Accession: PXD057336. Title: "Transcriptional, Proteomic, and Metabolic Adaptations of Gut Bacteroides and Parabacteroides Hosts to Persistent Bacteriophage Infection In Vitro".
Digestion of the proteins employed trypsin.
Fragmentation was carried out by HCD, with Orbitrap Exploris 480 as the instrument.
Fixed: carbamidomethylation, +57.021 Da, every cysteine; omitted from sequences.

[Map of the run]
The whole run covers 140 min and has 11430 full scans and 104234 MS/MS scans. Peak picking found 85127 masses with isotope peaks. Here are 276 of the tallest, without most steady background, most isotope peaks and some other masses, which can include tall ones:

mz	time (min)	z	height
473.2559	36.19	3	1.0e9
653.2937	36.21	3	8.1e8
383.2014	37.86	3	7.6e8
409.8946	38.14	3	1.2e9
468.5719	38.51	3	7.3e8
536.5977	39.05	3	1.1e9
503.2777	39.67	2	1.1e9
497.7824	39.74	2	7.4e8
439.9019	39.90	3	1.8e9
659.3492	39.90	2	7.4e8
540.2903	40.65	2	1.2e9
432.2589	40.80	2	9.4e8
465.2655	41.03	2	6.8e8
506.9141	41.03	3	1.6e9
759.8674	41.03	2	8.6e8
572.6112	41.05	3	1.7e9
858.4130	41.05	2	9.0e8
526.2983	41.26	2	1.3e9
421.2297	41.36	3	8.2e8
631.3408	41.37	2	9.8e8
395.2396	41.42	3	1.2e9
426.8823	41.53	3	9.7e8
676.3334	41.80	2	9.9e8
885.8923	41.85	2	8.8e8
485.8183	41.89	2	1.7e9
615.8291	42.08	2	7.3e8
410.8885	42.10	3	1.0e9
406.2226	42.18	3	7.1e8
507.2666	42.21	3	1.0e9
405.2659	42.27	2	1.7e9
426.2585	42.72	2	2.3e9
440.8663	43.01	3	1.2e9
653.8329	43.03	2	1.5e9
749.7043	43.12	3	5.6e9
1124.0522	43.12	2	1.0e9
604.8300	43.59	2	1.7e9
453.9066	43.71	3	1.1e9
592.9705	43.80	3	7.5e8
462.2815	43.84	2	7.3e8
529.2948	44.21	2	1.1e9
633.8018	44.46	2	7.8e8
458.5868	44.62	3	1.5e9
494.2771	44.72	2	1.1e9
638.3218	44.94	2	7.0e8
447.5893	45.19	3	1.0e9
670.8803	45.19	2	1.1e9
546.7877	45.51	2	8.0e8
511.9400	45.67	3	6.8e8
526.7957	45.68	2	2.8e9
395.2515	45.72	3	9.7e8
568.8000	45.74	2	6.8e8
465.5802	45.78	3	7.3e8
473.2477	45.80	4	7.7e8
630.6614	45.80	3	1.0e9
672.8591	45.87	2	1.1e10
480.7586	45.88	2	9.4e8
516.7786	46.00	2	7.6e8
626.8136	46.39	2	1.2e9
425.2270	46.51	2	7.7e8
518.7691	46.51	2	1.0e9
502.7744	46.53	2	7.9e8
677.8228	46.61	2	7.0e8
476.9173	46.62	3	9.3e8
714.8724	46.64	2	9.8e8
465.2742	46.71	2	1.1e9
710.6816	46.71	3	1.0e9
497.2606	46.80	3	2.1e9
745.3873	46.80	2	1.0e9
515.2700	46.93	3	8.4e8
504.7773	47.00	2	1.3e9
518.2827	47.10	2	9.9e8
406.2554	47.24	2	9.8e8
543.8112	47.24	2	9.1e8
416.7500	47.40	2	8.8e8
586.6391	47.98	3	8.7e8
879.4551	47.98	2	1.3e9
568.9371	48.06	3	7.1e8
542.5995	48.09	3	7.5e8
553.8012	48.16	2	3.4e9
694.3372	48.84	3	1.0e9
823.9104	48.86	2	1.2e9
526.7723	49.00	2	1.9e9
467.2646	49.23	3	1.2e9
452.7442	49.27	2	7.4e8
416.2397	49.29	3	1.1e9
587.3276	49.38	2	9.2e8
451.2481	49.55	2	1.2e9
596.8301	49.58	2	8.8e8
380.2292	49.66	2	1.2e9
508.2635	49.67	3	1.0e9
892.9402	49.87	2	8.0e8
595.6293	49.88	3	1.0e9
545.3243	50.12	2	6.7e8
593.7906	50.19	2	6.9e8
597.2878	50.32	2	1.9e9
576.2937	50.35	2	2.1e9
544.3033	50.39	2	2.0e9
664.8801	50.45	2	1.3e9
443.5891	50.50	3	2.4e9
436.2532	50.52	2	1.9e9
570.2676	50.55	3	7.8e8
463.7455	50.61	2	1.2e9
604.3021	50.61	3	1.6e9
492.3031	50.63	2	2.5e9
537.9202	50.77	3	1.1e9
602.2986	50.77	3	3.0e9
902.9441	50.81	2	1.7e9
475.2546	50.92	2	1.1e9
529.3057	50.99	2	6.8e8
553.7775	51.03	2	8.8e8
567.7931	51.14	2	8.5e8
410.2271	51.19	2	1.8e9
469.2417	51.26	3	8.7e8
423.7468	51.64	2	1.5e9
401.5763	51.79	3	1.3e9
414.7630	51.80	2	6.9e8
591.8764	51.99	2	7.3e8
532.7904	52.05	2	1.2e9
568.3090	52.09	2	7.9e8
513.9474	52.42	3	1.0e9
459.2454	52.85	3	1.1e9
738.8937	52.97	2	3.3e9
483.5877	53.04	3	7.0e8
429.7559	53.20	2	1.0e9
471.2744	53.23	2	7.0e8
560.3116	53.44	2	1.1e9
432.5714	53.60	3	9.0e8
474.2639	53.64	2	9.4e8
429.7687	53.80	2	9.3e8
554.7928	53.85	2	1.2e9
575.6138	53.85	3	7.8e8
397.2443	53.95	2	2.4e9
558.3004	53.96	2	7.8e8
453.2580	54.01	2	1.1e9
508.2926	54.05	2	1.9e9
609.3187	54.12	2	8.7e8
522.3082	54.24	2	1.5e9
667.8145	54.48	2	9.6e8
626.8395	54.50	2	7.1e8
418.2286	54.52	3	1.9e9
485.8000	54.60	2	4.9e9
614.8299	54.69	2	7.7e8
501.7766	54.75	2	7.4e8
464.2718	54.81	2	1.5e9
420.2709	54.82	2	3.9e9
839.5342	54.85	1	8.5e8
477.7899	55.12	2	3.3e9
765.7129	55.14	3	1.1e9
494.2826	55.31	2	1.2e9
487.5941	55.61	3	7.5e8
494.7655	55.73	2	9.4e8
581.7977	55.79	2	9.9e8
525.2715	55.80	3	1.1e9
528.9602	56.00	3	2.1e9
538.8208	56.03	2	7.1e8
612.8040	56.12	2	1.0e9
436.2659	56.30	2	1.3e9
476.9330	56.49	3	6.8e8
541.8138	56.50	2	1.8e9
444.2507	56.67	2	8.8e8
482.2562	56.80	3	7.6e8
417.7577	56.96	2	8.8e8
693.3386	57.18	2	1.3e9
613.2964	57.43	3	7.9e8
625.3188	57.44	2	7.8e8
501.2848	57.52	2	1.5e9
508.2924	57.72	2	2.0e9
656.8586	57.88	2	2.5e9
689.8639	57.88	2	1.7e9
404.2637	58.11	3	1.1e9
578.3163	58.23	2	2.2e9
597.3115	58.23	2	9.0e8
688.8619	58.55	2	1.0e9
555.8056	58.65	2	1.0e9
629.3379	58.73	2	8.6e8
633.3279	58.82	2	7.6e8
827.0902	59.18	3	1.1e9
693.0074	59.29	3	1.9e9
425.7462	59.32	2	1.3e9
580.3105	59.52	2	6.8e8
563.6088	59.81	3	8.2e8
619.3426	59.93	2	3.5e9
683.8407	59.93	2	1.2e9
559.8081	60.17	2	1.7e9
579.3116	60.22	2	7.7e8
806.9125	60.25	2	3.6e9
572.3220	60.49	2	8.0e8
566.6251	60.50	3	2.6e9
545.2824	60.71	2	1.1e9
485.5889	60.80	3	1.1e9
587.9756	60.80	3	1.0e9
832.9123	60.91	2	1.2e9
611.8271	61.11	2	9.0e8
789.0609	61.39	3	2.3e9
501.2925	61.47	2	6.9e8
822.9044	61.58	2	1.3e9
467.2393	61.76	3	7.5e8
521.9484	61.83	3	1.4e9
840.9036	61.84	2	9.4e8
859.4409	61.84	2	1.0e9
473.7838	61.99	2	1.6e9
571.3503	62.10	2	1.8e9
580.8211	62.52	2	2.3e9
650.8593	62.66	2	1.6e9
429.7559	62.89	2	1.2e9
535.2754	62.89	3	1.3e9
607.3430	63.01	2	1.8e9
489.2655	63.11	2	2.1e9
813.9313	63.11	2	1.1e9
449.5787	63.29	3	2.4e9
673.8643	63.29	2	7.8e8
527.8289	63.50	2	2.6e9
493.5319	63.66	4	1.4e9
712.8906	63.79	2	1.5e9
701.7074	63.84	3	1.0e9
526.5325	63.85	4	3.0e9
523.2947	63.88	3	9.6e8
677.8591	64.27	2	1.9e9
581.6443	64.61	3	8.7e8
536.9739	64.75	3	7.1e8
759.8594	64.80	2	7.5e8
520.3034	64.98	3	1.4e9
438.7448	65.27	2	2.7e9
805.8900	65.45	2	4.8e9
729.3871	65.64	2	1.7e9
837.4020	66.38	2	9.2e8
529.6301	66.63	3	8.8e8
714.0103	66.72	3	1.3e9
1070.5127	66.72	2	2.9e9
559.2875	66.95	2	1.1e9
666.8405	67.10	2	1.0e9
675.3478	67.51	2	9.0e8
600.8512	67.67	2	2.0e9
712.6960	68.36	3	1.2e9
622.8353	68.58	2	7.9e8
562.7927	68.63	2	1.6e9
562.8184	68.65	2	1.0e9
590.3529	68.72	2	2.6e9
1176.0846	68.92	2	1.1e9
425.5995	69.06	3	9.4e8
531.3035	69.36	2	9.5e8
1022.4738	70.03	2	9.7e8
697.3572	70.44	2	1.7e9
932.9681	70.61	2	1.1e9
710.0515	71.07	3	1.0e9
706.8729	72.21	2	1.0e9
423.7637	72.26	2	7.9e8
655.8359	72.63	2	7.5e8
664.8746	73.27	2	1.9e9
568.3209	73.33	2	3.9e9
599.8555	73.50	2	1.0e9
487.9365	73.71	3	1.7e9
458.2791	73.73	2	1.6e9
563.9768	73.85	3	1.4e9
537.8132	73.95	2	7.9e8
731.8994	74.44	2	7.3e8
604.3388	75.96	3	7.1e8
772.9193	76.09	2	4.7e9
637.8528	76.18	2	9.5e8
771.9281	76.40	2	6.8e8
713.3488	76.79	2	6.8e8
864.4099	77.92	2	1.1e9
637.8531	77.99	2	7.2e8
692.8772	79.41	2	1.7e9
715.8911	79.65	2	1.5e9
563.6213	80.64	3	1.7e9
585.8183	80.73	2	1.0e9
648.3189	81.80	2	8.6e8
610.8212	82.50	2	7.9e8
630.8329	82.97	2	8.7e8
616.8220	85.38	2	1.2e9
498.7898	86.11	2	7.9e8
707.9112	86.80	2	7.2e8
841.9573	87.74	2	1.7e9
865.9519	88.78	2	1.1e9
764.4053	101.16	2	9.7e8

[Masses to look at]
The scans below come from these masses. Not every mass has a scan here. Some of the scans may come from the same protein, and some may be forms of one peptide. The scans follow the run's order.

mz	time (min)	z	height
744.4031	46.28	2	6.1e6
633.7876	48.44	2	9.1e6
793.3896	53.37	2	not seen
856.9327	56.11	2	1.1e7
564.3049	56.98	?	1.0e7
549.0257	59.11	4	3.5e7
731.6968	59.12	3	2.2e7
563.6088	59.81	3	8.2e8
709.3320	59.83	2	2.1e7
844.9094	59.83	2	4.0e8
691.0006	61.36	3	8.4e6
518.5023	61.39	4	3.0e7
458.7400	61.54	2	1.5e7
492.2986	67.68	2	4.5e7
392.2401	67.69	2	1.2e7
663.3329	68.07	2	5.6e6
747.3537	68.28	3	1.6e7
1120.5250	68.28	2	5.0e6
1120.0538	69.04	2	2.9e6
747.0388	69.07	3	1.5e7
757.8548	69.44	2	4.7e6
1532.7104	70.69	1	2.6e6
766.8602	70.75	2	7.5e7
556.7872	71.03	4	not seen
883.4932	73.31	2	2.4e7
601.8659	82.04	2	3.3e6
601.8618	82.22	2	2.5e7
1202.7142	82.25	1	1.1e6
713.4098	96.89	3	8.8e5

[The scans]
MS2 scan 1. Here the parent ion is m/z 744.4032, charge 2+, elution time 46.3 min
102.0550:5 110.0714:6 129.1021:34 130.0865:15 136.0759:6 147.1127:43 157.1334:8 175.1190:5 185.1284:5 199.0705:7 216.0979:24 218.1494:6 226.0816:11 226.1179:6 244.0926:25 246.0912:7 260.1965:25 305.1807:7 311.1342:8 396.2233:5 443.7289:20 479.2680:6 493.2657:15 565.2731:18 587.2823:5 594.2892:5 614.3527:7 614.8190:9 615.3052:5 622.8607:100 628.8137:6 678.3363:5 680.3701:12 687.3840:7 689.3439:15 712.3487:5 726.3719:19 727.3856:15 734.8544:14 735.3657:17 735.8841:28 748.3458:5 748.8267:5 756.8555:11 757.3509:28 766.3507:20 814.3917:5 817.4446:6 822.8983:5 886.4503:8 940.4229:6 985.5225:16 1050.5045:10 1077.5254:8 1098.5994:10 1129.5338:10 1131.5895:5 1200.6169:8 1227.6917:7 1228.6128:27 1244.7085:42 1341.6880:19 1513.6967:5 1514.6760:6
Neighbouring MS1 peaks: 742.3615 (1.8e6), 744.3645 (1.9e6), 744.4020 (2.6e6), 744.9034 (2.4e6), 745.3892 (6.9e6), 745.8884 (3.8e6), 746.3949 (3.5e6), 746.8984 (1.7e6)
Peptide candidates:
#1 NEPATFRANQVIK	0.90
Ion assignments:
Imm-E	102.0550
y1-H2O	129.1021
y1-NH3	130.0865
y1	147.1127
a2	216.0979
b2-H2O	226.0816
b2	244.0926
y2	260.1965
b10++	565.2731
y11++	622.8607
y12++	687.3840
parent-NH3++	735.8841
b10	1129.5338
a11	1200.6169
y11-NH3	1227.6917
b11	1228.6128
y11	1244.7085
b12	1341.6880

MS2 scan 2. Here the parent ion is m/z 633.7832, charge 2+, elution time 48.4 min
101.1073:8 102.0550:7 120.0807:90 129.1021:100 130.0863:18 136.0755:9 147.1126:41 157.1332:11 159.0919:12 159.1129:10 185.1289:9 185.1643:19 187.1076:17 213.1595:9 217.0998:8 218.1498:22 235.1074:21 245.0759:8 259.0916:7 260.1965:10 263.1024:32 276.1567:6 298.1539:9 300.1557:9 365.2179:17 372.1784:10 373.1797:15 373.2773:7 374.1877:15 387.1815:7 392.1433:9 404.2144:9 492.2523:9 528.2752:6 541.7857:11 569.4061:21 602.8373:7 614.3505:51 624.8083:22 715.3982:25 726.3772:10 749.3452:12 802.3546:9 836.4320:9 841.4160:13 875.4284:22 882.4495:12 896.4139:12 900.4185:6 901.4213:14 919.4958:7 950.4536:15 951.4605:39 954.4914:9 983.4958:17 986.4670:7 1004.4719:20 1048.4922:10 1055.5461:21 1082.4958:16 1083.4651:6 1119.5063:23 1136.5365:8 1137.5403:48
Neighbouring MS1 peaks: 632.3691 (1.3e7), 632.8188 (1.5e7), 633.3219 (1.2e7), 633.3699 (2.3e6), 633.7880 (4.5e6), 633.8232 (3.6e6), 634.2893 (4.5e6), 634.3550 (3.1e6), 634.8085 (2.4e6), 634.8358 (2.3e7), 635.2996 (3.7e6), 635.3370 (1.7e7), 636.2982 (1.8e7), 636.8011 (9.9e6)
Peptide candidates:
#1 FDECTPIQEK	0.90
Ion assignments:
Imm-K	101.1073
Imm-E	102.0550
Imm-F	120.0807
y1-H2O	129.1021
y1-NH3	130.0863
y1	147.1126
a2	235.1074
b2	263.1024
y2	276.1567
b3	392.1433
y3	404.2144
y5	614.3505
y6	715.3982
y7	875.4284
y8-H2O	986.4670
y8	1004.4719
y9	1119.5063
Probable co-eluting peptide: KWDENQVFAK, 2+, precursor 632.82. Ions: y2 218.1498, y3 365.2179, b7 900.4185, y8 950.4536, y9 1136.5365

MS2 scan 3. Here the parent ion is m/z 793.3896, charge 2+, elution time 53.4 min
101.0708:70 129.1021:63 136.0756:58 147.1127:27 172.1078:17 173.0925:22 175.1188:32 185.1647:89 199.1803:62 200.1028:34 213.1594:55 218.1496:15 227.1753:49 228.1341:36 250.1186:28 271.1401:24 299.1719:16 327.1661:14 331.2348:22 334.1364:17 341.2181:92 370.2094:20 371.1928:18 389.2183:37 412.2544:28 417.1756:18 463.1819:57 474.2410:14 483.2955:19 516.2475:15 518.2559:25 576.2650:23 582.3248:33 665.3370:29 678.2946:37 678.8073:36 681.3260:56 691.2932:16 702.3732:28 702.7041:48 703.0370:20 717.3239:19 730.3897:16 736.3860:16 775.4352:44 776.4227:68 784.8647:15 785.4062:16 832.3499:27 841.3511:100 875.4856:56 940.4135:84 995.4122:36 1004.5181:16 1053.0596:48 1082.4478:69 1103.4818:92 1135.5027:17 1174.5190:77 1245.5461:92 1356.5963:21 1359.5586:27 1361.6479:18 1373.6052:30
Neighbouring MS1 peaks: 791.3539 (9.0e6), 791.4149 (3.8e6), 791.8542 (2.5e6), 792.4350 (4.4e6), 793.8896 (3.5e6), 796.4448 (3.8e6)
Peptide candidates:
#1 IVQAAYVCYENQK	0.99
Ion assignments:
Imm-Q	101.0708
y1-H2O	129.1021
Imm-Y	136.0756
y1	147.1127
QA-CO internal	172.1078
a2	185.1647
QA internal	200.1028
b2	213.1594
VQ internal	228.1341
QAA internal	271.1401
VQA internal	299.1719
b3	341.2181
VQAA internal	370.2094
y3	389.2183
b4	412.2544
b5	483.2955
y4	518.2559
y5	681.3260
y6	841.3511
y7	940.4135
y8	1103.4818
y9	1174.5190
y10	1245.5461
y11-NH3	1356.5963
y11	1373.6052

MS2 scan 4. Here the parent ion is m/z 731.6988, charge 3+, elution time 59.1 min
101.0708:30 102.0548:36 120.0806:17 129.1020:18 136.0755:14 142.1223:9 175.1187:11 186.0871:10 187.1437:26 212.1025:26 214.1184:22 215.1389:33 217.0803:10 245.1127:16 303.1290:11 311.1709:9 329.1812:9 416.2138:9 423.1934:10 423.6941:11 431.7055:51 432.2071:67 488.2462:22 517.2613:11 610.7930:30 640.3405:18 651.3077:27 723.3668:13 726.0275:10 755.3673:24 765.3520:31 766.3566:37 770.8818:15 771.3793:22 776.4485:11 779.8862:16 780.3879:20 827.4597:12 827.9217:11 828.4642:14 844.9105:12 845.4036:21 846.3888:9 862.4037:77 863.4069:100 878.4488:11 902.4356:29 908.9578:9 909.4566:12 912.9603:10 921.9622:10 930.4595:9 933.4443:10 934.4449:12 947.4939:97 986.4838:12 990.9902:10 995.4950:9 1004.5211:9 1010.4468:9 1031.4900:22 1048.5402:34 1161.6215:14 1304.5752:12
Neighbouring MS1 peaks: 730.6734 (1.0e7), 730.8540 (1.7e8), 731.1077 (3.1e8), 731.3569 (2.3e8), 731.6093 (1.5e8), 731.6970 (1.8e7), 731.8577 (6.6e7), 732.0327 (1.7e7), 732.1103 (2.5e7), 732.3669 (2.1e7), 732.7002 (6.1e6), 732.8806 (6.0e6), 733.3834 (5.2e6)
Peptide candidates:
#1 VNYKGTLIDGTEFDSSYKR	0.99
Ion assignments:
Imm-E	102.0548
Imm-F	120.0806
Imm-Y	136.0755
y1	175.1187
b2	214.1184
b4-NH3	488.2462
y5	640.3405
parent-NH3+++	726.0275
y6	755.3673
y15++	844.9105
y7	902.4356
y16++	908.9578
y16++ isotope	909.4566
y11	1304.5752
Probable co-eluting peptide: ITNAGVLESHPHDVSITSEAPNYSRPE, 4+, precursor 730.86. Ions: b2 215.1389, y2 245.1127, b3 329.1812, y5 651.3077, y6 765.3520, y7 862.4037, y8 933.4443

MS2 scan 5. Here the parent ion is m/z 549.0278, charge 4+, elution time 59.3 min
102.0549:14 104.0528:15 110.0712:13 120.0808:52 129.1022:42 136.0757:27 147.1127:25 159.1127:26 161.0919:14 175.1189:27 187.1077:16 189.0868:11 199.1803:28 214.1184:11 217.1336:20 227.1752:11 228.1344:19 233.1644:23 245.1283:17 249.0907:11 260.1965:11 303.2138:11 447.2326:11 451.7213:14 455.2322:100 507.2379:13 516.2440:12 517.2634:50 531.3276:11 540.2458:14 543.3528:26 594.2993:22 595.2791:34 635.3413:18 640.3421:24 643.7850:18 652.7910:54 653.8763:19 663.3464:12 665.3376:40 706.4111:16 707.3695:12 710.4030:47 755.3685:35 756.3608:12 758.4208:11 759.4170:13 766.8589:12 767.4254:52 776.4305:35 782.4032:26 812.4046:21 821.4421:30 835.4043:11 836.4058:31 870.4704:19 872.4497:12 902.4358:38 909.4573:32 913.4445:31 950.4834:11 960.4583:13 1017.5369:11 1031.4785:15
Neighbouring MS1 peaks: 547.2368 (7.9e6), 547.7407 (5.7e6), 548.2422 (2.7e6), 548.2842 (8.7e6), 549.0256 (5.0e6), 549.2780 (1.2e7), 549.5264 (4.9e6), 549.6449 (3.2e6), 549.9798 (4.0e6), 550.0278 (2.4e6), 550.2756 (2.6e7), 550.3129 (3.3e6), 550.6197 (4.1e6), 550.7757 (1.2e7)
The same neutral mass as scan 4, in a different charge state and at about the same time. Recurring here: scan 4's b2, y1, y5, y6 and y7.
Peptide candidates:
#1 VNYKGTLIDGTEFDSSYKR	0.99
Ion assignments:
Imm-E	102.0549
Imm-F	120.0808
Imm-Y	136.0757
y1	175.1189
b2	214.1184
y2	303.2138
y7++	451.7213
y8-H2O++	507.2379
y8++	516.2440
y10++	595.2791
y5	640.3421
y11-H2O++	643.7850
y11++	652.7910
b6	663.3464
y6	755.3685
b7-H2O	758.4208
b7	776.4305
y7	902.4358
y8	1031.4785
Probable co-eluting peptide: TSPFAFTGNR, 2+, precursor 549.27. Ions: b2 189.0868, y4 447.2326, y5 594.2993, y6 665.3376, y7 812.4046, y8 909.4573

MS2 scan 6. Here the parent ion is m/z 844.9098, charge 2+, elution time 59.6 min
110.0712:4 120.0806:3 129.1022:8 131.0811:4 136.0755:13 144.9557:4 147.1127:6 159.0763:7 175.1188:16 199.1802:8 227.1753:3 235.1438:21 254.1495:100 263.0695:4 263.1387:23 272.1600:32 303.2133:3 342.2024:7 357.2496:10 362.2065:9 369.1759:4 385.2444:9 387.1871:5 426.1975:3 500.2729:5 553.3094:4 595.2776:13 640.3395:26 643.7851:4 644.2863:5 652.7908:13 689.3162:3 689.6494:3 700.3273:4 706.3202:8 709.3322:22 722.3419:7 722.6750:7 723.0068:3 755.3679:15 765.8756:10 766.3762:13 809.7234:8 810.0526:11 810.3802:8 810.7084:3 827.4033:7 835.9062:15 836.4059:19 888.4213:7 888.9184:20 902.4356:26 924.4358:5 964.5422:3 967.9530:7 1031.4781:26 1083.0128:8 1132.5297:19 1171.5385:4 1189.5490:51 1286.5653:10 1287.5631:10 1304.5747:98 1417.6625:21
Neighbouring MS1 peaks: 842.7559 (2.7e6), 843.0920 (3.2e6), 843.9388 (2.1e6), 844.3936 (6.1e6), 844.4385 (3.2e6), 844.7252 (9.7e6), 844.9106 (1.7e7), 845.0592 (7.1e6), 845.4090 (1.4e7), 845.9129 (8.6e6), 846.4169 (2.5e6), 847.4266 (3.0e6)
Against scan 4, this peptide measures about 504.27 Da lighter. Shared peaks include that scan's y1, y5, y6, y7 and y11.
Peptide candidates:
#1 GTLIDGTEFDSSYKR	0.99
Ion assignments:
Imm-F	120.0806
a2	131.0811
Imm-Y	136.0755
b2	159.0763
y1	175.1188
LI-CO internal	199.1802
LI internal	227.1753
b3-H2O	254.1495
b3	272.1600
y2	303.2133
LID internal	342.2024
a4	357.2496
b4	385.2444
IDGT internal	387.1871
b5	500.2729
y4	553.3094
y10++	595.2776
y5	640.3395
y11-H2O++	643.7851
y11-H2O++ isotope	644.2863
y11++	652.7908
y12-H2O++	700.3273
y12++	709.3322
y6	755.3679
y13++	765.8756
y13++ isotope	766.3762
parent-H2O++	835.9062
parent-H2O++ isotope	836.4059
y7	902.4356
y8	1031.4781
y9	1132.5297
y10-H2O	1171.5385
y10	1189.5490
y11-H2O	1286.5653
y11-H2O isotope	1287.5631
y11	1304.5747
y12	1417.6625

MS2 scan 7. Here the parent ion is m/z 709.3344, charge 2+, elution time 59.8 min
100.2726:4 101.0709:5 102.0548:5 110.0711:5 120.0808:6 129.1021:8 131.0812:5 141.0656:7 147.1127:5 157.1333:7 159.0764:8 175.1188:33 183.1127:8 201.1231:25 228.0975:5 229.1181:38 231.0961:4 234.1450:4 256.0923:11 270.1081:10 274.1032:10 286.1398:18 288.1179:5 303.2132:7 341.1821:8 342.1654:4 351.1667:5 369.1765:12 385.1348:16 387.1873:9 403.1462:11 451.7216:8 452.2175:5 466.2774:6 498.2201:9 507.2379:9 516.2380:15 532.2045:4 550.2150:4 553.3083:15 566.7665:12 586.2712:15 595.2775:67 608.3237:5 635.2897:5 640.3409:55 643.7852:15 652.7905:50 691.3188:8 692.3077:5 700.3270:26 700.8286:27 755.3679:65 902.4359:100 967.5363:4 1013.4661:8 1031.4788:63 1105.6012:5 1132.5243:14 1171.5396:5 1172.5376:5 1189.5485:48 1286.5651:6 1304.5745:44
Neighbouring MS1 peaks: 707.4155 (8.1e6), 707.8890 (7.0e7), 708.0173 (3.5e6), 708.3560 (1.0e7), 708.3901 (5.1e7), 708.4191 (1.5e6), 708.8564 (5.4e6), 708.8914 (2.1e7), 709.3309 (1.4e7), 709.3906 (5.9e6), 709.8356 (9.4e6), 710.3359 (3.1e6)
Against scan 6, this peptide measures about 271.15 Da lighter. The two peak together, so the shorter may have broken off the longer in the ion source. Shared peaks include scan 6's y6, y7, y8, y9, y10, y10++, y11 and y11++. Shifted by that mass: that scan's b5 to 229.1181 (b2 here).
Peptide candidates:
#1 IDGTEFDSSYKR	0.99
Ion assignments:
Imm-E	102.0548
Imm-F	120.0808
GT-CO internal	131.0812
GT-H2O internal	141.0656
GT internal	159.0764
y1	175.1188
a2	201.1231
b2	229.1181
TE internal	231.0961
DGT-H2O internal	256.0923
GTE-H2O internal	270.1081
DGT internal	274.1032
b3	286.1398
GTE internal	288.1179
y2	303.2132
b4-H2O	369.1765
b4	387.1873
DGTE internal	403.1462
y7++	451.7216
y3	466.2774
b5-H2O	498.2201
y8-H2O++	507.2379
y4	553.3083
y9++	566.7665
y10-H2O++	586.2712
y10++	595.2775
y5	640.3409
y11-H2O++	643.7852
y11++	652.7905
parent-H2O++	700.3270
parent-H2O++ isotope	700.8286
y6	755.3679
y7	902.4359
y8-H2O	1013.4661
y8	1031.4788
y9	1132.5243
y10-H2O	1171.5396
y10-H2O isotope	1172.5376
y10	1189.5485
y11-H2O	1286.5651
y11	1304.5745

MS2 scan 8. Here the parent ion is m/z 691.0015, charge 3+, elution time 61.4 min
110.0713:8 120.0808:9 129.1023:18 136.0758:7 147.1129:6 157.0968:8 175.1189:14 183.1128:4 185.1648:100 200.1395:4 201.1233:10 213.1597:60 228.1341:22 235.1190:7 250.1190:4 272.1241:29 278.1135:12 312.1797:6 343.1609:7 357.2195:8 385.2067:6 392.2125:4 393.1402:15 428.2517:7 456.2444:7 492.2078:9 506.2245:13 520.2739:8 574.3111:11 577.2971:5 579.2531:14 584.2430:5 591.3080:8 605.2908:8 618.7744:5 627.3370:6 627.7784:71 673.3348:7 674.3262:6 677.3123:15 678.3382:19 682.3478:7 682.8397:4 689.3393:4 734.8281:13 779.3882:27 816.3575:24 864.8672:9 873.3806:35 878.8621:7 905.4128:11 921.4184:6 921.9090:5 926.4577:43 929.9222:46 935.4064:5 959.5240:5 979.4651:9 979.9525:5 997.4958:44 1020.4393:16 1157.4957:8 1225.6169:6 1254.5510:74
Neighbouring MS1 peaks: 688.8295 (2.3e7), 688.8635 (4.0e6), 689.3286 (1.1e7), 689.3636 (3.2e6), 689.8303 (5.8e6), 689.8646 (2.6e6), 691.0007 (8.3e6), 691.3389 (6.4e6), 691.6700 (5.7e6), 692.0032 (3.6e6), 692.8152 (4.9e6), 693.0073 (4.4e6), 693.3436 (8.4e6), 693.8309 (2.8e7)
Peptide candidates:
#1 LVINYDVPHDSEDYVHR	0.99
Ion assignments:
Imm-H	110.0713
Imm-Y	136.0758
y1	175.1189
a2	185.1648
IN-CO internal	200.1395
b2	213.1597
IN internal	228.1341
PH internal	235.1190
NY-CO internal	250.1190
NY internal	278.1135
y2	312.1797
NYD internal	393.1402
NYDV internal	492.2078
INYD internal	506.2245
y4	574.3111
y9++	579.2531
y10-H2O++	618.7744
y10++	627.7784
y11++	677.3123
y5	689.3393
y12++	734.8281
y13++	816.3575
y14-NH3++	864.8672
y14++	873.3806
y7	905.4128
y15-NH3++	921.4184
y15++	929.9222
y16++	979.4651
y8	1020.4393
y9	1157.4957
y10	1254.5510
Probable co-eluting peptide: GVDIAFTSAGAGTSK, 2+, precursor 691.35. Ions: y1 147.1129, b2 157.0968, b3 272.1241, b4 385.2067, y4 392.2125, b5 456.2444, y6 520.2739, y7 591.3080, y8 678.3382, y9 779.3882, y10 926.4577, y11 997.4958

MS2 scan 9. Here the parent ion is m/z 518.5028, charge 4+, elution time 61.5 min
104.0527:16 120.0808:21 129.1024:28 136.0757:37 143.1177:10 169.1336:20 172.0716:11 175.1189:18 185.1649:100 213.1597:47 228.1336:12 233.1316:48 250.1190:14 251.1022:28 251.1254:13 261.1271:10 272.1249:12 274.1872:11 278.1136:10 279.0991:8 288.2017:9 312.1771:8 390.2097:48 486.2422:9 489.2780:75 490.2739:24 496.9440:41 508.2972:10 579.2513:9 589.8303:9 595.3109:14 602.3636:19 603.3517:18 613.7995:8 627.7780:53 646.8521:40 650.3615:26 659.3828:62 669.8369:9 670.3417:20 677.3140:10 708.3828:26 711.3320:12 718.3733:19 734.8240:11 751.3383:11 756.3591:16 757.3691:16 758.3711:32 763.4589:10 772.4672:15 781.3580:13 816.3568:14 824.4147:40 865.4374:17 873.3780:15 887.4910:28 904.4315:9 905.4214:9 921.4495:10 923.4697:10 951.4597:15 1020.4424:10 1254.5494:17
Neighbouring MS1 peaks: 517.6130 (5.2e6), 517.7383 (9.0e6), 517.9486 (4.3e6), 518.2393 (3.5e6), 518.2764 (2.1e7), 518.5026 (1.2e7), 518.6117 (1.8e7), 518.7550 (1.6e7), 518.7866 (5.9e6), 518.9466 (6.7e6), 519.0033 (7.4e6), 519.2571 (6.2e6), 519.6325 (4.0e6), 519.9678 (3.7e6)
Same neutral mass as scan 8, at another charge and at about the same time. Shared peaks include scan 8's y8, y9++, y10, y10++, y11++, y12++, y13++ and y14++.
Peptide candidates:
#1 LVINYDVPHDSEDYVHR	0.99
Ion assignments:
Imm-Y	136.0757
y1	175.1189
a2	185.1649
b2	213.1597
y2	312.1771
y9++	579.2513
b5	603.3517
y10++	627.7780
y11++	677.3140
b6	718.3733
y12++	734.8240
y13++	816.3568
y14++	873.3780
y8	1020.4424
y10	1254.5494
Probable co-eluting peptide: M(+15.99)INYKDLGLVNTR, 3+, precursor 518.28. Ions: b2 261.1271, y3 390.2097, y4 489.2780, y5 602.3636, y6 659.3828, y7 772.4672, b6 781.3580, y8 887.4910, b8 951.4597

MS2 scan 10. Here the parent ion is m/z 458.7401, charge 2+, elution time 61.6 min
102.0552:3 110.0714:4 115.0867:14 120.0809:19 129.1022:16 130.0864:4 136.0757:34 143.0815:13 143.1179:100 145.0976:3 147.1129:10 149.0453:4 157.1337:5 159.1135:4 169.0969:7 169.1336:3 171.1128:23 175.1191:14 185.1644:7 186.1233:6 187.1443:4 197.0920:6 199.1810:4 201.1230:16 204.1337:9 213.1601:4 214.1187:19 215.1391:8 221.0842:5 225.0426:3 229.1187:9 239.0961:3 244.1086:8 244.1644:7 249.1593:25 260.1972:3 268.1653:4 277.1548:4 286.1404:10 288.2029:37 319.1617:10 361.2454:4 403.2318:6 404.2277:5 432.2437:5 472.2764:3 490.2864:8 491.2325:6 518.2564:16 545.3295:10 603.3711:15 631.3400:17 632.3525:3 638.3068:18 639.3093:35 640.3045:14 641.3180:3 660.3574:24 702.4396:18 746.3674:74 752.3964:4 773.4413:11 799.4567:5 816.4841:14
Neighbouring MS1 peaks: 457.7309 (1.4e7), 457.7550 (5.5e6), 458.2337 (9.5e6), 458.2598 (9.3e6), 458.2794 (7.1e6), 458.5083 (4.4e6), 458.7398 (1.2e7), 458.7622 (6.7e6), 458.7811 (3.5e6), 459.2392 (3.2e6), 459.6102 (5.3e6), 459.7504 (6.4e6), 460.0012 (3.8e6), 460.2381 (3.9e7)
Peptide candidates:
#1 GIDIDDIR	0.99
Ion assignments:
a2	143.1179
b2	171.1128
y1	175.1191
b3	286.1404
y2	288.2029
y3	403.2318
y4	518.2564
y5	631.3400
y6	746.3674
Probable co-eluting peptide: AAIDLIDGK, 2+, precursor 458.26. Ions: b2 143.0815, y1 147.1129, y2 204.1337, y3 319.1617, y4 432.2437, y5 545.3295, y6 660.3574, y7 773.4413

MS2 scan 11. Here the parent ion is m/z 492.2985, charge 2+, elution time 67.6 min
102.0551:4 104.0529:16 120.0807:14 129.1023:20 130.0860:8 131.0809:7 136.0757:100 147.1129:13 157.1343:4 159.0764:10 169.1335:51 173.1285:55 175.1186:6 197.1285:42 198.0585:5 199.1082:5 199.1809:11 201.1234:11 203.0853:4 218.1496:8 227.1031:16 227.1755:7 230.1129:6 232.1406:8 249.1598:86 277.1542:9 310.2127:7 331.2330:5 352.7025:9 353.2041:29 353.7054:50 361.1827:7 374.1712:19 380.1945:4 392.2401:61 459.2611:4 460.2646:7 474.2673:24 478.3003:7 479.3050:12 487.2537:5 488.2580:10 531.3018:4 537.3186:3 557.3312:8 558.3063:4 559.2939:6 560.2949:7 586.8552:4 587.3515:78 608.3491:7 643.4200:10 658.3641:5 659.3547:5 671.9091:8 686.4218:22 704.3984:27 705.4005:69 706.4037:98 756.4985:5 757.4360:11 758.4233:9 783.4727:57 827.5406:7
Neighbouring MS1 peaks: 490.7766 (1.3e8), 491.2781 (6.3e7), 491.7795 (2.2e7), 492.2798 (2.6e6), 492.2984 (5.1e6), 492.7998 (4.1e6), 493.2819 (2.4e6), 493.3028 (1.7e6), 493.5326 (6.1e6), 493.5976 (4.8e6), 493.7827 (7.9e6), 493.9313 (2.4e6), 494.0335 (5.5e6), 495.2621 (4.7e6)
Peptide candidates:
#1 SIPVILEGR	0.99
Ion assignments:
Imm-E	102.0551
a2	173.1285
y1	175.1186
b2	201.1234
y2	232.1406
IPV internal	310.2127
y3	361.1827
y7++	392.2401
y4	474.2673
y5	587.3515
y6	686.4218
y7	783.4727

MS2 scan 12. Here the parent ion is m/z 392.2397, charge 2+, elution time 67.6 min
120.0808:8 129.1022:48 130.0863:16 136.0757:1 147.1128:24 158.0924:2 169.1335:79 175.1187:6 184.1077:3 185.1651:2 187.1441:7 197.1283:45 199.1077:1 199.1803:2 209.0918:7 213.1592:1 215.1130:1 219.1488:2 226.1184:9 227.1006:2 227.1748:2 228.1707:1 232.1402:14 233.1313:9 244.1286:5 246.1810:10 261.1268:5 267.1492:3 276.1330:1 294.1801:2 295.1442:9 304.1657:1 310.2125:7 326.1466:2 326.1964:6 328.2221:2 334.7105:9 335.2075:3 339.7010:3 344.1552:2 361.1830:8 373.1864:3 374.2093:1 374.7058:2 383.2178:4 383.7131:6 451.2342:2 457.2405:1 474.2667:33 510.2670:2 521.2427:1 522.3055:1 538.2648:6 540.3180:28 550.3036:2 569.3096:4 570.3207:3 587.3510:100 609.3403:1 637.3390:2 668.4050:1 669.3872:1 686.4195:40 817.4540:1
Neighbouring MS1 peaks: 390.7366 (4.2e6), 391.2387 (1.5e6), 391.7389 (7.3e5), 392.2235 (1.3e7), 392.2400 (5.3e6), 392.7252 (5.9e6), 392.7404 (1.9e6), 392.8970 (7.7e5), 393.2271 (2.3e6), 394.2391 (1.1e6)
Relative to scan 11, this peptide measures about 200.12 Da lighter. The two peak together, so the shorter may have broken off the longer in the ion source. Recurring here: scan 11's y1, y2, y3, y4, y5 and y6.
Peptide candidates:
#1 PVILEGR	0.99
Ion assignments:
y1-NH3	158.0924
a2	169.1335
y1	175.1187
VI-CO internal	185.1651
b2	197.1283
IL-CO internal	199.1803
VI internal	213.1592
y2-NH3	215.1130
IL internal	227.1748
y2	232.1402
y5++	294.1801
b3	310.2125
y6-H2O++	334.7105
y3-NH3	344.1552
y3	361.1830
y4-NH3	457.2405
y4	474.2667
y5-NH3	570.3207
y5	587.3510
y6-H2O	668.4050
y6-NH3	669.3872
y6	686.4195

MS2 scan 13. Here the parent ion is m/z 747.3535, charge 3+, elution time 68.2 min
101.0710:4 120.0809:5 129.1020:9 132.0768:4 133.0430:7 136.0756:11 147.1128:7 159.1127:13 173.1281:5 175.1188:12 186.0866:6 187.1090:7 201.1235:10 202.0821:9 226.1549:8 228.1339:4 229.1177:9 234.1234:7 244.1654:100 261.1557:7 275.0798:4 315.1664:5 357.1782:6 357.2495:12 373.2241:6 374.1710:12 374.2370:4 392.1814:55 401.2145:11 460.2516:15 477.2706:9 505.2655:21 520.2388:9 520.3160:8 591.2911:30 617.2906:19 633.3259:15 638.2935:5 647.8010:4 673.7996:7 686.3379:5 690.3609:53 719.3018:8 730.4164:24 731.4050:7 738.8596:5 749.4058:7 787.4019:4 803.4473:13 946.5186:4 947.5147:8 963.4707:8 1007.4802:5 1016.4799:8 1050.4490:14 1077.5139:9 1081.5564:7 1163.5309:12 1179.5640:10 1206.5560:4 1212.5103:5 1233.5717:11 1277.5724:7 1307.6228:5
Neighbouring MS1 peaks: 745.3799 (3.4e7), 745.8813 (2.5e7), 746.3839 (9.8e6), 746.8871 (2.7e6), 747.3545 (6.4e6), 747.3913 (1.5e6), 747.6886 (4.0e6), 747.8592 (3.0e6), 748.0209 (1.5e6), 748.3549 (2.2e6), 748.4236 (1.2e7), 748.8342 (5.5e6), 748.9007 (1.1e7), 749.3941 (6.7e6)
Peptide candidates:
#1 LSEGNHPEDAINCIVMSPTR	0.99
Ion assignments:
Imm-C(cam)	133.0430
a2	173.1281
y1	175.1188
b2	201.1235
y3	373.2241
y4	460.2516
y5	591.2911
b6	638.2935
y6	690.3609
b13++	719.3018
y7	803.4473
y8	963.4707
b10	1050.4490
y9	1077.5139
b11	1163.5309
b12	1277.5724

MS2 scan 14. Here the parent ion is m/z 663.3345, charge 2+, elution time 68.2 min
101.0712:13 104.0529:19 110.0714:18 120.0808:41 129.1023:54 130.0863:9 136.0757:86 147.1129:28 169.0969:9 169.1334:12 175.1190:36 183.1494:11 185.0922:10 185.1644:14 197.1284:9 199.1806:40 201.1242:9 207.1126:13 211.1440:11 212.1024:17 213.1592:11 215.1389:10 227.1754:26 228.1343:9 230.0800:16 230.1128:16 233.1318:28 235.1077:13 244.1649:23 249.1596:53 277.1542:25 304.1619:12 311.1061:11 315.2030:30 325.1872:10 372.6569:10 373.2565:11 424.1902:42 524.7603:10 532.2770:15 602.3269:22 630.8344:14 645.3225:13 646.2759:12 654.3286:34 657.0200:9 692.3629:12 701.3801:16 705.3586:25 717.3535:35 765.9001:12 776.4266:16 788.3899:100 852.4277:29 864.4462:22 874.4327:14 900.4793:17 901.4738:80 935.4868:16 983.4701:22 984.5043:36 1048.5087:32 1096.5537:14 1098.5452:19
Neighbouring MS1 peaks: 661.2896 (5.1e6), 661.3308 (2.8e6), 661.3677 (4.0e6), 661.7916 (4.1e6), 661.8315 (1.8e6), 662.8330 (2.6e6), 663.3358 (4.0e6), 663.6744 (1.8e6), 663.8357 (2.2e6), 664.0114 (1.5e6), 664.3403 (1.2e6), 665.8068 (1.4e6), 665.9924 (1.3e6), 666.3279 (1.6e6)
Peptide candidates:
#1 QTIMFSATMPAK	0.95
Ion assignments:
a1	101.0712
Imm-M	104.0529
Imm-F	120.0808
y1-H2O	129.1023
y1-NH3	130.0863
y1	147.1129
y2-NH3	201.1242
b2-H2O	212.1024
b2	230.1128
y3	315.2030
b3-H2O	325.1872
parent-H2O++	654.3286
y7	705.3586
y8	852.4277
y9	983.4701
y10	1096.5537
Probable co-eluting peptide: LYM(+15.99)IADNDVVR, 2+, precursor 662.83. Ions: y1 175.1190, b2 277.1542, y3 373.2565, b3 424.1902, y5 602.3269, y6 717.3535, y7 788.3899, y8 901.4738, y9 1048.5087

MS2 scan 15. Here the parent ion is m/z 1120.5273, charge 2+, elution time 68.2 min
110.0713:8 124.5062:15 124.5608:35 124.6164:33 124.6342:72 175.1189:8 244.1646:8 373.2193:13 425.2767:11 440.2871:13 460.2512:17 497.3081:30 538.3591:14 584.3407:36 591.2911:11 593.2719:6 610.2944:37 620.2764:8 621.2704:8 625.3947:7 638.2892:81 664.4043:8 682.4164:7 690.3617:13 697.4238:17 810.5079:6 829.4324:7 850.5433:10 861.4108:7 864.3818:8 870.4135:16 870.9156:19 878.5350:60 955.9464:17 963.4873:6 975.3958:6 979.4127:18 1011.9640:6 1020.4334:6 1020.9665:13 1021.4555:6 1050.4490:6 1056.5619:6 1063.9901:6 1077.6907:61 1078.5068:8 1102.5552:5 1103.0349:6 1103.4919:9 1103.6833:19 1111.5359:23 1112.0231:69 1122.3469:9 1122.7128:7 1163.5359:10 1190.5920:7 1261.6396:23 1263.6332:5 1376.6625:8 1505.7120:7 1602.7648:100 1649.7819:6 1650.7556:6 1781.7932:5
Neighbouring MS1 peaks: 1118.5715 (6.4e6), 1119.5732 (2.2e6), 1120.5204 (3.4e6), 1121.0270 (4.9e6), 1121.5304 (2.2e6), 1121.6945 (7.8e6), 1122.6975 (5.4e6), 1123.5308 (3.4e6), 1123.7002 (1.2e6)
The same neutral mass as scan 13, at another charge and at about the same time. Recurring here: that scan's b6, b10, b11, y1, y3, y4, y5 and y6.
Peptide candidates:
#1 LSEGNHPEDAINCIVMSPTR	0.99
Ion assignments:
Imm-H	110.0713
y1	175.1189
y3	373.2193
y4	460.2512
y5	591.2911
a6	610.2944
b6-H2O	620.2764
b6-NH3	621.2704
b6	638.2892
y6	690.3617
y15-H2O++	861.4108
b8	864.3818
y15++	870.4135
y15++ isotope	870.9156
y17++	955.9464
b9	979.4127
y18-NH3++	1011.9640
b10	1050.4490
y19++	1063.9901
parent-NH3++	1112.0231
b11	1163.5359
y10	1190.5920
y11	1261.6396
y12	1376.6625
y13	1505.7120
y14	1602.7648

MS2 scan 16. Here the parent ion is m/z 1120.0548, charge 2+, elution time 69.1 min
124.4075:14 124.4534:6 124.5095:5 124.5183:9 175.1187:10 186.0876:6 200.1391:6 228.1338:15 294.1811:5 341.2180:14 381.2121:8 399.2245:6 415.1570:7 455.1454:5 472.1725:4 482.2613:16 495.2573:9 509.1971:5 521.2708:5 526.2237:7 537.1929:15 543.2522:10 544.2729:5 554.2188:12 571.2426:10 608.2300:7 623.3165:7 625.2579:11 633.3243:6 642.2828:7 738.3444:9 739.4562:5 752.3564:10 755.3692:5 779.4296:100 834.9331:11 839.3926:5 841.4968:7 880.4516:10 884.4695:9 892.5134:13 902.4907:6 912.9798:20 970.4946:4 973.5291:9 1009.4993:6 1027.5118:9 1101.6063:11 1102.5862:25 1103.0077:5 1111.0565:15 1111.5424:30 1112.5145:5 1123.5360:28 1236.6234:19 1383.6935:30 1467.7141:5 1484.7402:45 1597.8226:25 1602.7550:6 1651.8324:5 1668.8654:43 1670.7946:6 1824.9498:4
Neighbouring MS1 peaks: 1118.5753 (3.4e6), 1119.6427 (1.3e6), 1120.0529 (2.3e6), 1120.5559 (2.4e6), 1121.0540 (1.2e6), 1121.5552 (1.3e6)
Peptide candidates:
#1 ANNDGVALTFINEKEQSNFK	0.99
Ion assignments:
b2	186.0876
IN-CO internal	200.1391
IN internal	228.1338
y2	294.1811
GVAL internal	341.2180
b4	415.1570
y4	495.2573
a6	543.2522
b6-NH3	554.2188
b6	571.2426
y5	623.3165
b7-NH3	625.2579
b7	642.2828
b8-NH3	738.3444
y6	752.3564
b8	755.3692
y14++	834.9331
b9-NH3	839.3926
y7	880.4516
y15++	884.4695
y16++	912.9798
y17++	970.4946
y8	1009.4993
y18++	1027.5118
parent-H2O++	1111.0565
parent-NH3++	1111.5424
y9	1123.5360
y10	1236.6234
y11	1383.6935
y12-NH3	1467.7141
y12	1484.7402
y13	1597.8226
y14-NH3	1651.8324
y14	1668.8654
y16	1824.9498

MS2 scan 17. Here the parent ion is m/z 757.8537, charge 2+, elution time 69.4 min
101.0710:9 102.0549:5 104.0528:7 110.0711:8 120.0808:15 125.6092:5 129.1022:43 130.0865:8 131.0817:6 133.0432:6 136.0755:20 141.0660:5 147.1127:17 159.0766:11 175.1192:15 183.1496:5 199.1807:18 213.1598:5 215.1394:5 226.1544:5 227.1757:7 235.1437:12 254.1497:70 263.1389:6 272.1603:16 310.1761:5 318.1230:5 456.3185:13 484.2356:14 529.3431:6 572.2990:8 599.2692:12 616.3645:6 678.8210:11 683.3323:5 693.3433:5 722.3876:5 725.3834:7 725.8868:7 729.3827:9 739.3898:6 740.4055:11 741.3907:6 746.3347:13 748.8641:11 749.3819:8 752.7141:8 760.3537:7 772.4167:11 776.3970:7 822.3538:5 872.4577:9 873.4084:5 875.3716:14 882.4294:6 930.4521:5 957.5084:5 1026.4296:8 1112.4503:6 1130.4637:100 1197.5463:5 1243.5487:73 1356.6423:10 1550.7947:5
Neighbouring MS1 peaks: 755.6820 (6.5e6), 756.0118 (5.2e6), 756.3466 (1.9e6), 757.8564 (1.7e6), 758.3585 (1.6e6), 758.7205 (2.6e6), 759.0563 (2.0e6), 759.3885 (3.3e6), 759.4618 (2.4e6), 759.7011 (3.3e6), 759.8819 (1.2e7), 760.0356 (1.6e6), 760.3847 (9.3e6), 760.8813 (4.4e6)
Against scan 6, the neutral mass is about 174.11 Da lighter. Shared peaks include scan 6's b2 and b3. Shifted by that mass, divided by the ion's charge: scan 6's y11 to 1130.4637 (y10 here), y12 to 1243.5487 (y11 here), y13++ to 678.8210 (y12++ here).
Peptide candidates:
#1 GTLID(-18.01)GTEFDSSYK	0.50
#2 GTLIDGT(-18.01)EFDSSYK	0.35
Ion assignments, assuming the first:
Imm-E	102.0549
Imm-F	120.0808
y1-H2O	129.1022
y1-NH3	130.0865
a2	131.0817
Imm-Y	136.0755
b2-H2O	141.0660
y1	147.1127
b2	159.0766
LI-CO internal	199.1807
TL internal	215.1394
LI internal	227.1757
b3-H2O	254.1497
b3	272.1603
y2	310.1761
y4	484.2356
y5	599.2692
y12++	678.8210
y6	746.3347
y7	875.3716
y10-H2O	1112.4503
y10	1130.4637
y11	1243.5487
y12	1356.6423

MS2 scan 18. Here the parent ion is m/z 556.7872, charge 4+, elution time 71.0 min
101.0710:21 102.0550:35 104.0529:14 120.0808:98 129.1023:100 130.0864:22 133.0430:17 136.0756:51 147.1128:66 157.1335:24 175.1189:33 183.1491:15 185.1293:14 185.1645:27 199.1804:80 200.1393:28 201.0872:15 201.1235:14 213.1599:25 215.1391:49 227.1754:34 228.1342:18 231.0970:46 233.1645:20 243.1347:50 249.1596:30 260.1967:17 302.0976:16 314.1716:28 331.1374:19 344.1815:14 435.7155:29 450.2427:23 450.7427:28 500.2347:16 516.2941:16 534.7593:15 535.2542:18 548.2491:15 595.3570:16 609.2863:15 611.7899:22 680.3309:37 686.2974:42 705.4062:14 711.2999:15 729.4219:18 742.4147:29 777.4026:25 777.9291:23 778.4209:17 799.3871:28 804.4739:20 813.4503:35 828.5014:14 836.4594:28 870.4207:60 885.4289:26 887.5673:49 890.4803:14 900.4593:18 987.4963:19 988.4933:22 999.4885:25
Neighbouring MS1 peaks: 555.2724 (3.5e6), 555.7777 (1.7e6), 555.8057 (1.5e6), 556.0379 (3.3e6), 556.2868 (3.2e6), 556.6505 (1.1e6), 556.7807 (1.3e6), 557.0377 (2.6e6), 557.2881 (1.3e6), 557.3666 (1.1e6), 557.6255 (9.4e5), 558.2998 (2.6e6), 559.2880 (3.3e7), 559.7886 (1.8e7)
Peptide candidates: unassigned

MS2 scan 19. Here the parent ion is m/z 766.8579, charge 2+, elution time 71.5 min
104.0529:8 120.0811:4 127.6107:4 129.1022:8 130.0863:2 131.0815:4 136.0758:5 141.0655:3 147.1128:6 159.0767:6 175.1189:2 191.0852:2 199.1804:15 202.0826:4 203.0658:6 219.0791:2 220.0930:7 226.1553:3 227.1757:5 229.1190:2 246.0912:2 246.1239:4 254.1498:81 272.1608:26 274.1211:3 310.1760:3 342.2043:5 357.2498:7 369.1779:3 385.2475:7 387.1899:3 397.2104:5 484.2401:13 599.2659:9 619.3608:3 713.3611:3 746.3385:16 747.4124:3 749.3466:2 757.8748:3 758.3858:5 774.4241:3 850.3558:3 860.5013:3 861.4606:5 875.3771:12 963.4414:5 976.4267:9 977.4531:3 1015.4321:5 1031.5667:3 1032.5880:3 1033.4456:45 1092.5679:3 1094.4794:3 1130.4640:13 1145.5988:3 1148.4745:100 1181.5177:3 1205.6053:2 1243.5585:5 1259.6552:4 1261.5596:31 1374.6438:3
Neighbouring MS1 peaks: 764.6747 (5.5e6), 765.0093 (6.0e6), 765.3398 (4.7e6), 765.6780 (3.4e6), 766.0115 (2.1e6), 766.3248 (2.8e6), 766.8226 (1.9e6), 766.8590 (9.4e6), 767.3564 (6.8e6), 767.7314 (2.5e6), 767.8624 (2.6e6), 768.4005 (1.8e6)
Against scan 6, the neutral mass is about 156.10 Da lighter. Recurring here: scan 6's b2, b3 and b4. Moved by the same mass: scan 6's y2 to 147.1128 (y1 here), y4 to 397.2104 (y3 here), y5 to 484.2401 (y4 here), y6 to 599.2659 (y5 here), y7 to 746.3385 (y6 here).
Peptide candidates:
#1 GTLIDGTEFDSSYK	0.99
Ion assignments:
Imm-F	120.0811
y1-H2O	129.1022
y1-NH3	130.0863
a2	131.0815
Imm-Y	136.0758
b2-H2O	141.0655
y1	147.1128
b2	159.0767
LI-CO internal	199.1804
DS internal	203.0658
LI internal	227.1757
ID internal	229.1190
b3-H2O	254.1498
b3	272.1608
y2	310.1760
LID internal	342.2043
a4	357.2498
b4	385.2475
IDGT internal	387.1899
y3	397.2104
y4	484.2401
y5	599.2659
y6	746.3385
y7	875.3771
y8	976.4267
y9-H2O	1015.4321
y9	1033.4456
y10-H2O	1130.4640
y10	1148.4745
y11-H2O	1243.5585
y11	1261.5596
y12	1374.6438
Probable co-eluting peptide: TKDNDEFLMSMNS, 2+, precursor 766.33. Ions: y2 220.0930, b7 850.3558, b8 963.4414, b9 1094.4794, b10 1181.5177

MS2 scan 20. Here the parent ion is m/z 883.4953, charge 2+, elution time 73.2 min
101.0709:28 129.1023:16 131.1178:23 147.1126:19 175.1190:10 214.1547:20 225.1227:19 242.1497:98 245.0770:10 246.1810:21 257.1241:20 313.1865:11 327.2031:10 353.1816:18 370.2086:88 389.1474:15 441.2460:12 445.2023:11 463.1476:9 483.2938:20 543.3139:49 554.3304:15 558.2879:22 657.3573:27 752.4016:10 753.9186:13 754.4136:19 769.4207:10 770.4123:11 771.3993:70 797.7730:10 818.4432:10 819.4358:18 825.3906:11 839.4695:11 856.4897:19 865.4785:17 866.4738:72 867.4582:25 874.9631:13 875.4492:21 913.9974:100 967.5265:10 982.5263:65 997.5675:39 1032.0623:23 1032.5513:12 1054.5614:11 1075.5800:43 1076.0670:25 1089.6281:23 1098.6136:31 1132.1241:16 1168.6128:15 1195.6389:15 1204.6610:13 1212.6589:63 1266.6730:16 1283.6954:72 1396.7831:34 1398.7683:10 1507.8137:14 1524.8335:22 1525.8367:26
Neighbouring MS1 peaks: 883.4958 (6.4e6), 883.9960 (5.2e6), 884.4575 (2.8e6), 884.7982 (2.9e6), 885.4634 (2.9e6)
Peptide candidates:
#1 IQQLANTILNNPAEVK	0.99
Ion assignments:
Imm-Q	101.0709
y1-H2O	129.1023
y1	147.1126
a2	214.1547
b2-NH3	225.1227
b2	242.1497
y2	246.1810
QQ internal	257.1241
QLA internal	313.1865
b3-NH3	353.1816
b3	370.2086
QQLA internal	441.2460
b4	483.2938
y5	543.3139
b5	554.3304
y6	657.3573
y14-H2O++	753.9186
y14-NH3++	754.4136
b7	769.4207
y7	771.3993
y15-NH3++	818.4432
b8-NH3	865.4785
y8-H2O	866.4738
y8-NH3	867.4582
y9	997.5675
y10	1098.6136
y11-NH3	1195.6389
y11	1212.6589
y12-NH3	1266.6730
y12	1283.6954
y13	1396.7831
y14-NH3	1507.8137
y14	1524.8335
y14 isotope	1525.8367

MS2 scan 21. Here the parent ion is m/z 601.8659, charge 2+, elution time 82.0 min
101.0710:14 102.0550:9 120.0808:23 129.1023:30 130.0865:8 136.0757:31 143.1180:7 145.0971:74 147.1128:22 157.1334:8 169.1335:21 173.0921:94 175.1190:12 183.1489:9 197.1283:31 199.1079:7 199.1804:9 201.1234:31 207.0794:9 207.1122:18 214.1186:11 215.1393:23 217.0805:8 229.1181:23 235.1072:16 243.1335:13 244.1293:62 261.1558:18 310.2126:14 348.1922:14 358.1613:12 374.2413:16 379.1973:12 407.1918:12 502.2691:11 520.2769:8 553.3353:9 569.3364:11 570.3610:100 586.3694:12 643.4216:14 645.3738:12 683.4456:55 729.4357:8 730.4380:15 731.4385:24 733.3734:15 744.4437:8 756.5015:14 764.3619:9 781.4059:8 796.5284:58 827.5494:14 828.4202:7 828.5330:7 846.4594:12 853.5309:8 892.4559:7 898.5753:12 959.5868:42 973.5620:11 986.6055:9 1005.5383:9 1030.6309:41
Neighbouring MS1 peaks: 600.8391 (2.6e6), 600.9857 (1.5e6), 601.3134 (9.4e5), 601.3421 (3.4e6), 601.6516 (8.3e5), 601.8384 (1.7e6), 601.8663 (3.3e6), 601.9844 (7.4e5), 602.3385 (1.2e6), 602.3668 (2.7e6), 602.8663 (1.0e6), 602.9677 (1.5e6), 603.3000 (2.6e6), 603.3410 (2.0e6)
Peptide candidates:
#1 TAAYLLPVLNK	0.90
Ion assignments:
y1-H2O	129.1023
y1-NH3	130.0865
Imm-Y	136.0757
a2	145.0971
y1	147.1128
PV-CO internal	169.1335
b2	173.0921
PV internal	197.1283
AY-CO internal	207.1122
AY internal	235.1072
b3	244.1293
y2	261.1558
LPV internal	310.2126
AYL internal	348.1922
y3	374.2413
a4	379.1973
b4	407.1918
b5-H2O	502.2691
b5	520.2769
y5-NH3	553.3353
y5	570.3610
y6	683.4456
y7	796.5284
y8	959.5868
y9	1030.6309

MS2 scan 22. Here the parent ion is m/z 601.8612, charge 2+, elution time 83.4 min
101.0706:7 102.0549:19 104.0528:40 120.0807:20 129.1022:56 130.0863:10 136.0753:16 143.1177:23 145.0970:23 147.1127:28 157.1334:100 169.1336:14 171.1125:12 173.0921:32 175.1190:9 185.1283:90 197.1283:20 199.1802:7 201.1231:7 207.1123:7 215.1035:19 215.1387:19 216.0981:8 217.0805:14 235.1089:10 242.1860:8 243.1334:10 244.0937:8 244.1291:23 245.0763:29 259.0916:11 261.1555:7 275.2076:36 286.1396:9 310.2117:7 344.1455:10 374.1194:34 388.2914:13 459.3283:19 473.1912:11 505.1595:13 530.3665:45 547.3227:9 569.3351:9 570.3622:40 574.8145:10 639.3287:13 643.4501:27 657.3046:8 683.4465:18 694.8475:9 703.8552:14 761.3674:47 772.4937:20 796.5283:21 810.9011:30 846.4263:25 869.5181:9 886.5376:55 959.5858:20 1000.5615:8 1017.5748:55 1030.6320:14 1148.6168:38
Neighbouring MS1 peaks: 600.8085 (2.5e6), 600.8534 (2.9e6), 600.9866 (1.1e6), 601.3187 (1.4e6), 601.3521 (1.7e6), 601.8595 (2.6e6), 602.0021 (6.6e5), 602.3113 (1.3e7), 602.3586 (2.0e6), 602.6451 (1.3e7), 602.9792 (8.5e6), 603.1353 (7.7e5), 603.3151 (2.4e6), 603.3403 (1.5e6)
Same precursor as scan 21. Shared peaks include scan 21's b3, y1, y2, y5, y6, y7, y8 and y9.
Peptide candidates:
#1 TAAYLLPVLNK	0.99
Ion assignments:
y1-H2O	129.1022
y1-NH3	130.0863
Imm-Y	136.0753
a2	145.0970
y1	147.1127
b2	173.0921
b3	244.1291
y2	261.1555
y5	570.3622
y6	683.4465
y7	796.5283
y8	959.5858
y9	1030.6320
Probable co-eluting peptide: LAVDEEMMNEIAAIKK, 3+, precursor 602.31. Ions: b2 185.1283, y2 275.2076, y3 388.2914, y4 459.3283, y5 530.3665, y6 643.4501, b6 657.3046, y7 772.4937, y8 886.5376, y9 1017.5748, y10 1148.6168

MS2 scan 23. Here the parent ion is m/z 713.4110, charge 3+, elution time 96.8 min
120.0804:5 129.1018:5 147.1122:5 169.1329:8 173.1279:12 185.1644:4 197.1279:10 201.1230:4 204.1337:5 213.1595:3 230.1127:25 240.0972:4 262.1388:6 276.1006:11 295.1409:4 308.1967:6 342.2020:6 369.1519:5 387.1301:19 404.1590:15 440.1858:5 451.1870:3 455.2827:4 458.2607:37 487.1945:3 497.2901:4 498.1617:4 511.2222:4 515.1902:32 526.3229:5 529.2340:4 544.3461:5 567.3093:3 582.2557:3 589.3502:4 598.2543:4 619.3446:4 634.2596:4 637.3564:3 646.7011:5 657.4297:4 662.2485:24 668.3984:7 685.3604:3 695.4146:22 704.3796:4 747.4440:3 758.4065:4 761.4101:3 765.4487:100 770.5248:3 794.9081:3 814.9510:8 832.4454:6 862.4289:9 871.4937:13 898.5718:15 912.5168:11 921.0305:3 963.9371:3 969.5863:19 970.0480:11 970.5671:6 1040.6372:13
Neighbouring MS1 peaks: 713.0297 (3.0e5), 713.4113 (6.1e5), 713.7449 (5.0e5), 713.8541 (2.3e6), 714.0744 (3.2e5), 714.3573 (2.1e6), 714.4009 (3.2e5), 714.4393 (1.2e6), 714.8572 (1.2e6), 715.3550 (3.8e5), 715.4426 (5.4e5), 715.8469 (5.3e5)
Peptide candidates:
#1 SIPVILEGRDLIAVAQTGTGK	0.90
Ion assignments:
y1-H2O	129.1018
y1	147.1122
a2	173.1279
b2	201.1230
y2	204.1337
DLI internal	342.2020
VILE internal	455.2827
y19+++	646.7011
y15++	758.4065
y8	761.4101
b15-H2O++	765.4487
y16++	814.9510
y9	832.4454
y17++	871.4937
y18-NH3++	912.5168
y18++	921.0305

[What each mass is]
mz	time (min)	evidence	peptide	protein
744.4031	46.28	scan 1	NEPATFRANQVIK	Peptidyl-prolyl cis-trans isomerase (A0A4Q5HIP4)
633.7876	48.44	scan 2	FDECTPIQEK	ATP-dependent helicase (A0A3E4L124)
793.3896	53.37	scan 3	IVQAAYVCYENQK	ATP-dependent helicase (A0A3E4L124)
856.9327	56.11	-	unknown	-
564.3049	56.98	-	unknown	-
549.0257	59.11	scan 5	VNYKGTLIDGTEFDSSYKR	Peptidyl-prolyl cis-trans isomerase (A0A4Q5HIP4)
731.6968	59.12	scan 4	VNYKGTLIDGTEFDSSYKR	Peptidyl-prolyl cis-trans isomerase (A0A4Q5HIP4)
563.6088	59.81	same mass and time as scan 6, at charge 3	GTLIDGTEFDSSYKR	Peptidyl-prolyl cis-trans isomerase (A0A4Q5HIP4)
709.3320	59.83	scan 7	IDGTEFDSSYKR	Peptidyl-prolyl cis-trans isomerase (A0A4Q5HIP4)
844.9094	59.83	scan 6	GTLIDGTEFDSSYKR	Peptidyl-prolyl cis-trans isomerase (A0A4Q5HIP4)
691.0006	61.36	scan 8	LVINYDVPHDSEDYVHR	ATP-dependent helicase (A0A3E4L124)
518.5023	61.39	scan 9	LVINYDVPHDSEDYVHR	ATP-dependent helicase (A0A3E4L124)
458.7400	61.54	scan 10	GIDIDDIR	ATP-dependent helicase (A0A3E4L124)
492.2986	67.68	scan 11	SIPVILEGR	ATP-dependent helicase (A0A3E4L124)
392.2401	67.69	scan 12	PVILEGR	ATP-dependent helicase (A0A3E4L124)
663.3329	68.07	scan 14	QTIMFSATMPAK	ATP-dependent helicase (A0A3E4L124)
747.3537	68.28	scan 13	LSEGNHPEDAINCIVMSPTR	ATP-dependent helicase (A0A3E4L124)
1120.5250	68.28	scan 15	LSEGNHPEDAINCIVMSPTR	ATP-dependent helicase (A0A3E4L124)
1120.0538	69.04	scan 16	ANNDGVALTFINEKEQSNFK	ATP-dependent helicase (A0A3E4L124)
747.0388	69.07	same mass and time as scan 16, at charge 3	ANNDGVALTFINEKEQSNFK	ATP-dependent helicase (A0A3E4L124)
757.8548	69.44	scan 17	GTLID(-18.01)GTEFDSSYK (site uncertain)	Peptidyl-prolyl cis-trans isomerase (A0A4Q5HIP4)
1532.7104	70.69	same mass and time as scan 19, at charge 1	GTLIDGTEFDSSYK	Peptidyl-prolyl cis-trans isomerase (A0A4Q5HIP4)
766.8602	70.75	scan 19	GTLIDGTEFDSSYK	Peptidyl-prolyl cis-trans isomerase (A0A4Q5HIP4)
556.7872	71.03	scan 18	unknown	-
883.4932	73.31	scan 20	IQQLANTILNNPAEVK	ATP-dependent helicase (A0A3E4L124)
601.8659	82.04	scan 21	TAAYLLPVLNK	ATP-dependent helicase (A0A3E4L124)
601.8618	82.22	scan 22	TAAYLLPVLNK	ATP-dependent helicase (A0A3E4L124)
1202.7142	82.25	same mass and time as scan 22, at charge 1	TAAYLLPVLNK	ATP-dependent helicase (A0A3E4L124)
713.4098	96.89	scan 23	SIPVILEGRDLIAVAQTGTGK	ATP-dependent helicase (A0A3E4L124)

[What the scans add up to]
- Scans 1, 4, 5, 6, 7, 17 and 19: 5 peptides of Peptidyl-prolyl cis-trans isomerase (EAJ06_00045, A0A4Q5HIP4, Bacteroides intestinalis). These scans cover residues 206-237 of its 288 residues.
- Scans 2, 3, 8, 9, 10, 11, 12, 13, 14, 15, 16, 20, 21, 22 and 23: 12 peptides of ATP-dependent helicase (DWX27_05165, A0A3E4L124, Bacteroides intestinalis). These scans cover residues 21-82, 182-209, 219-231, 307-331 and 338-357 of its 428 residues.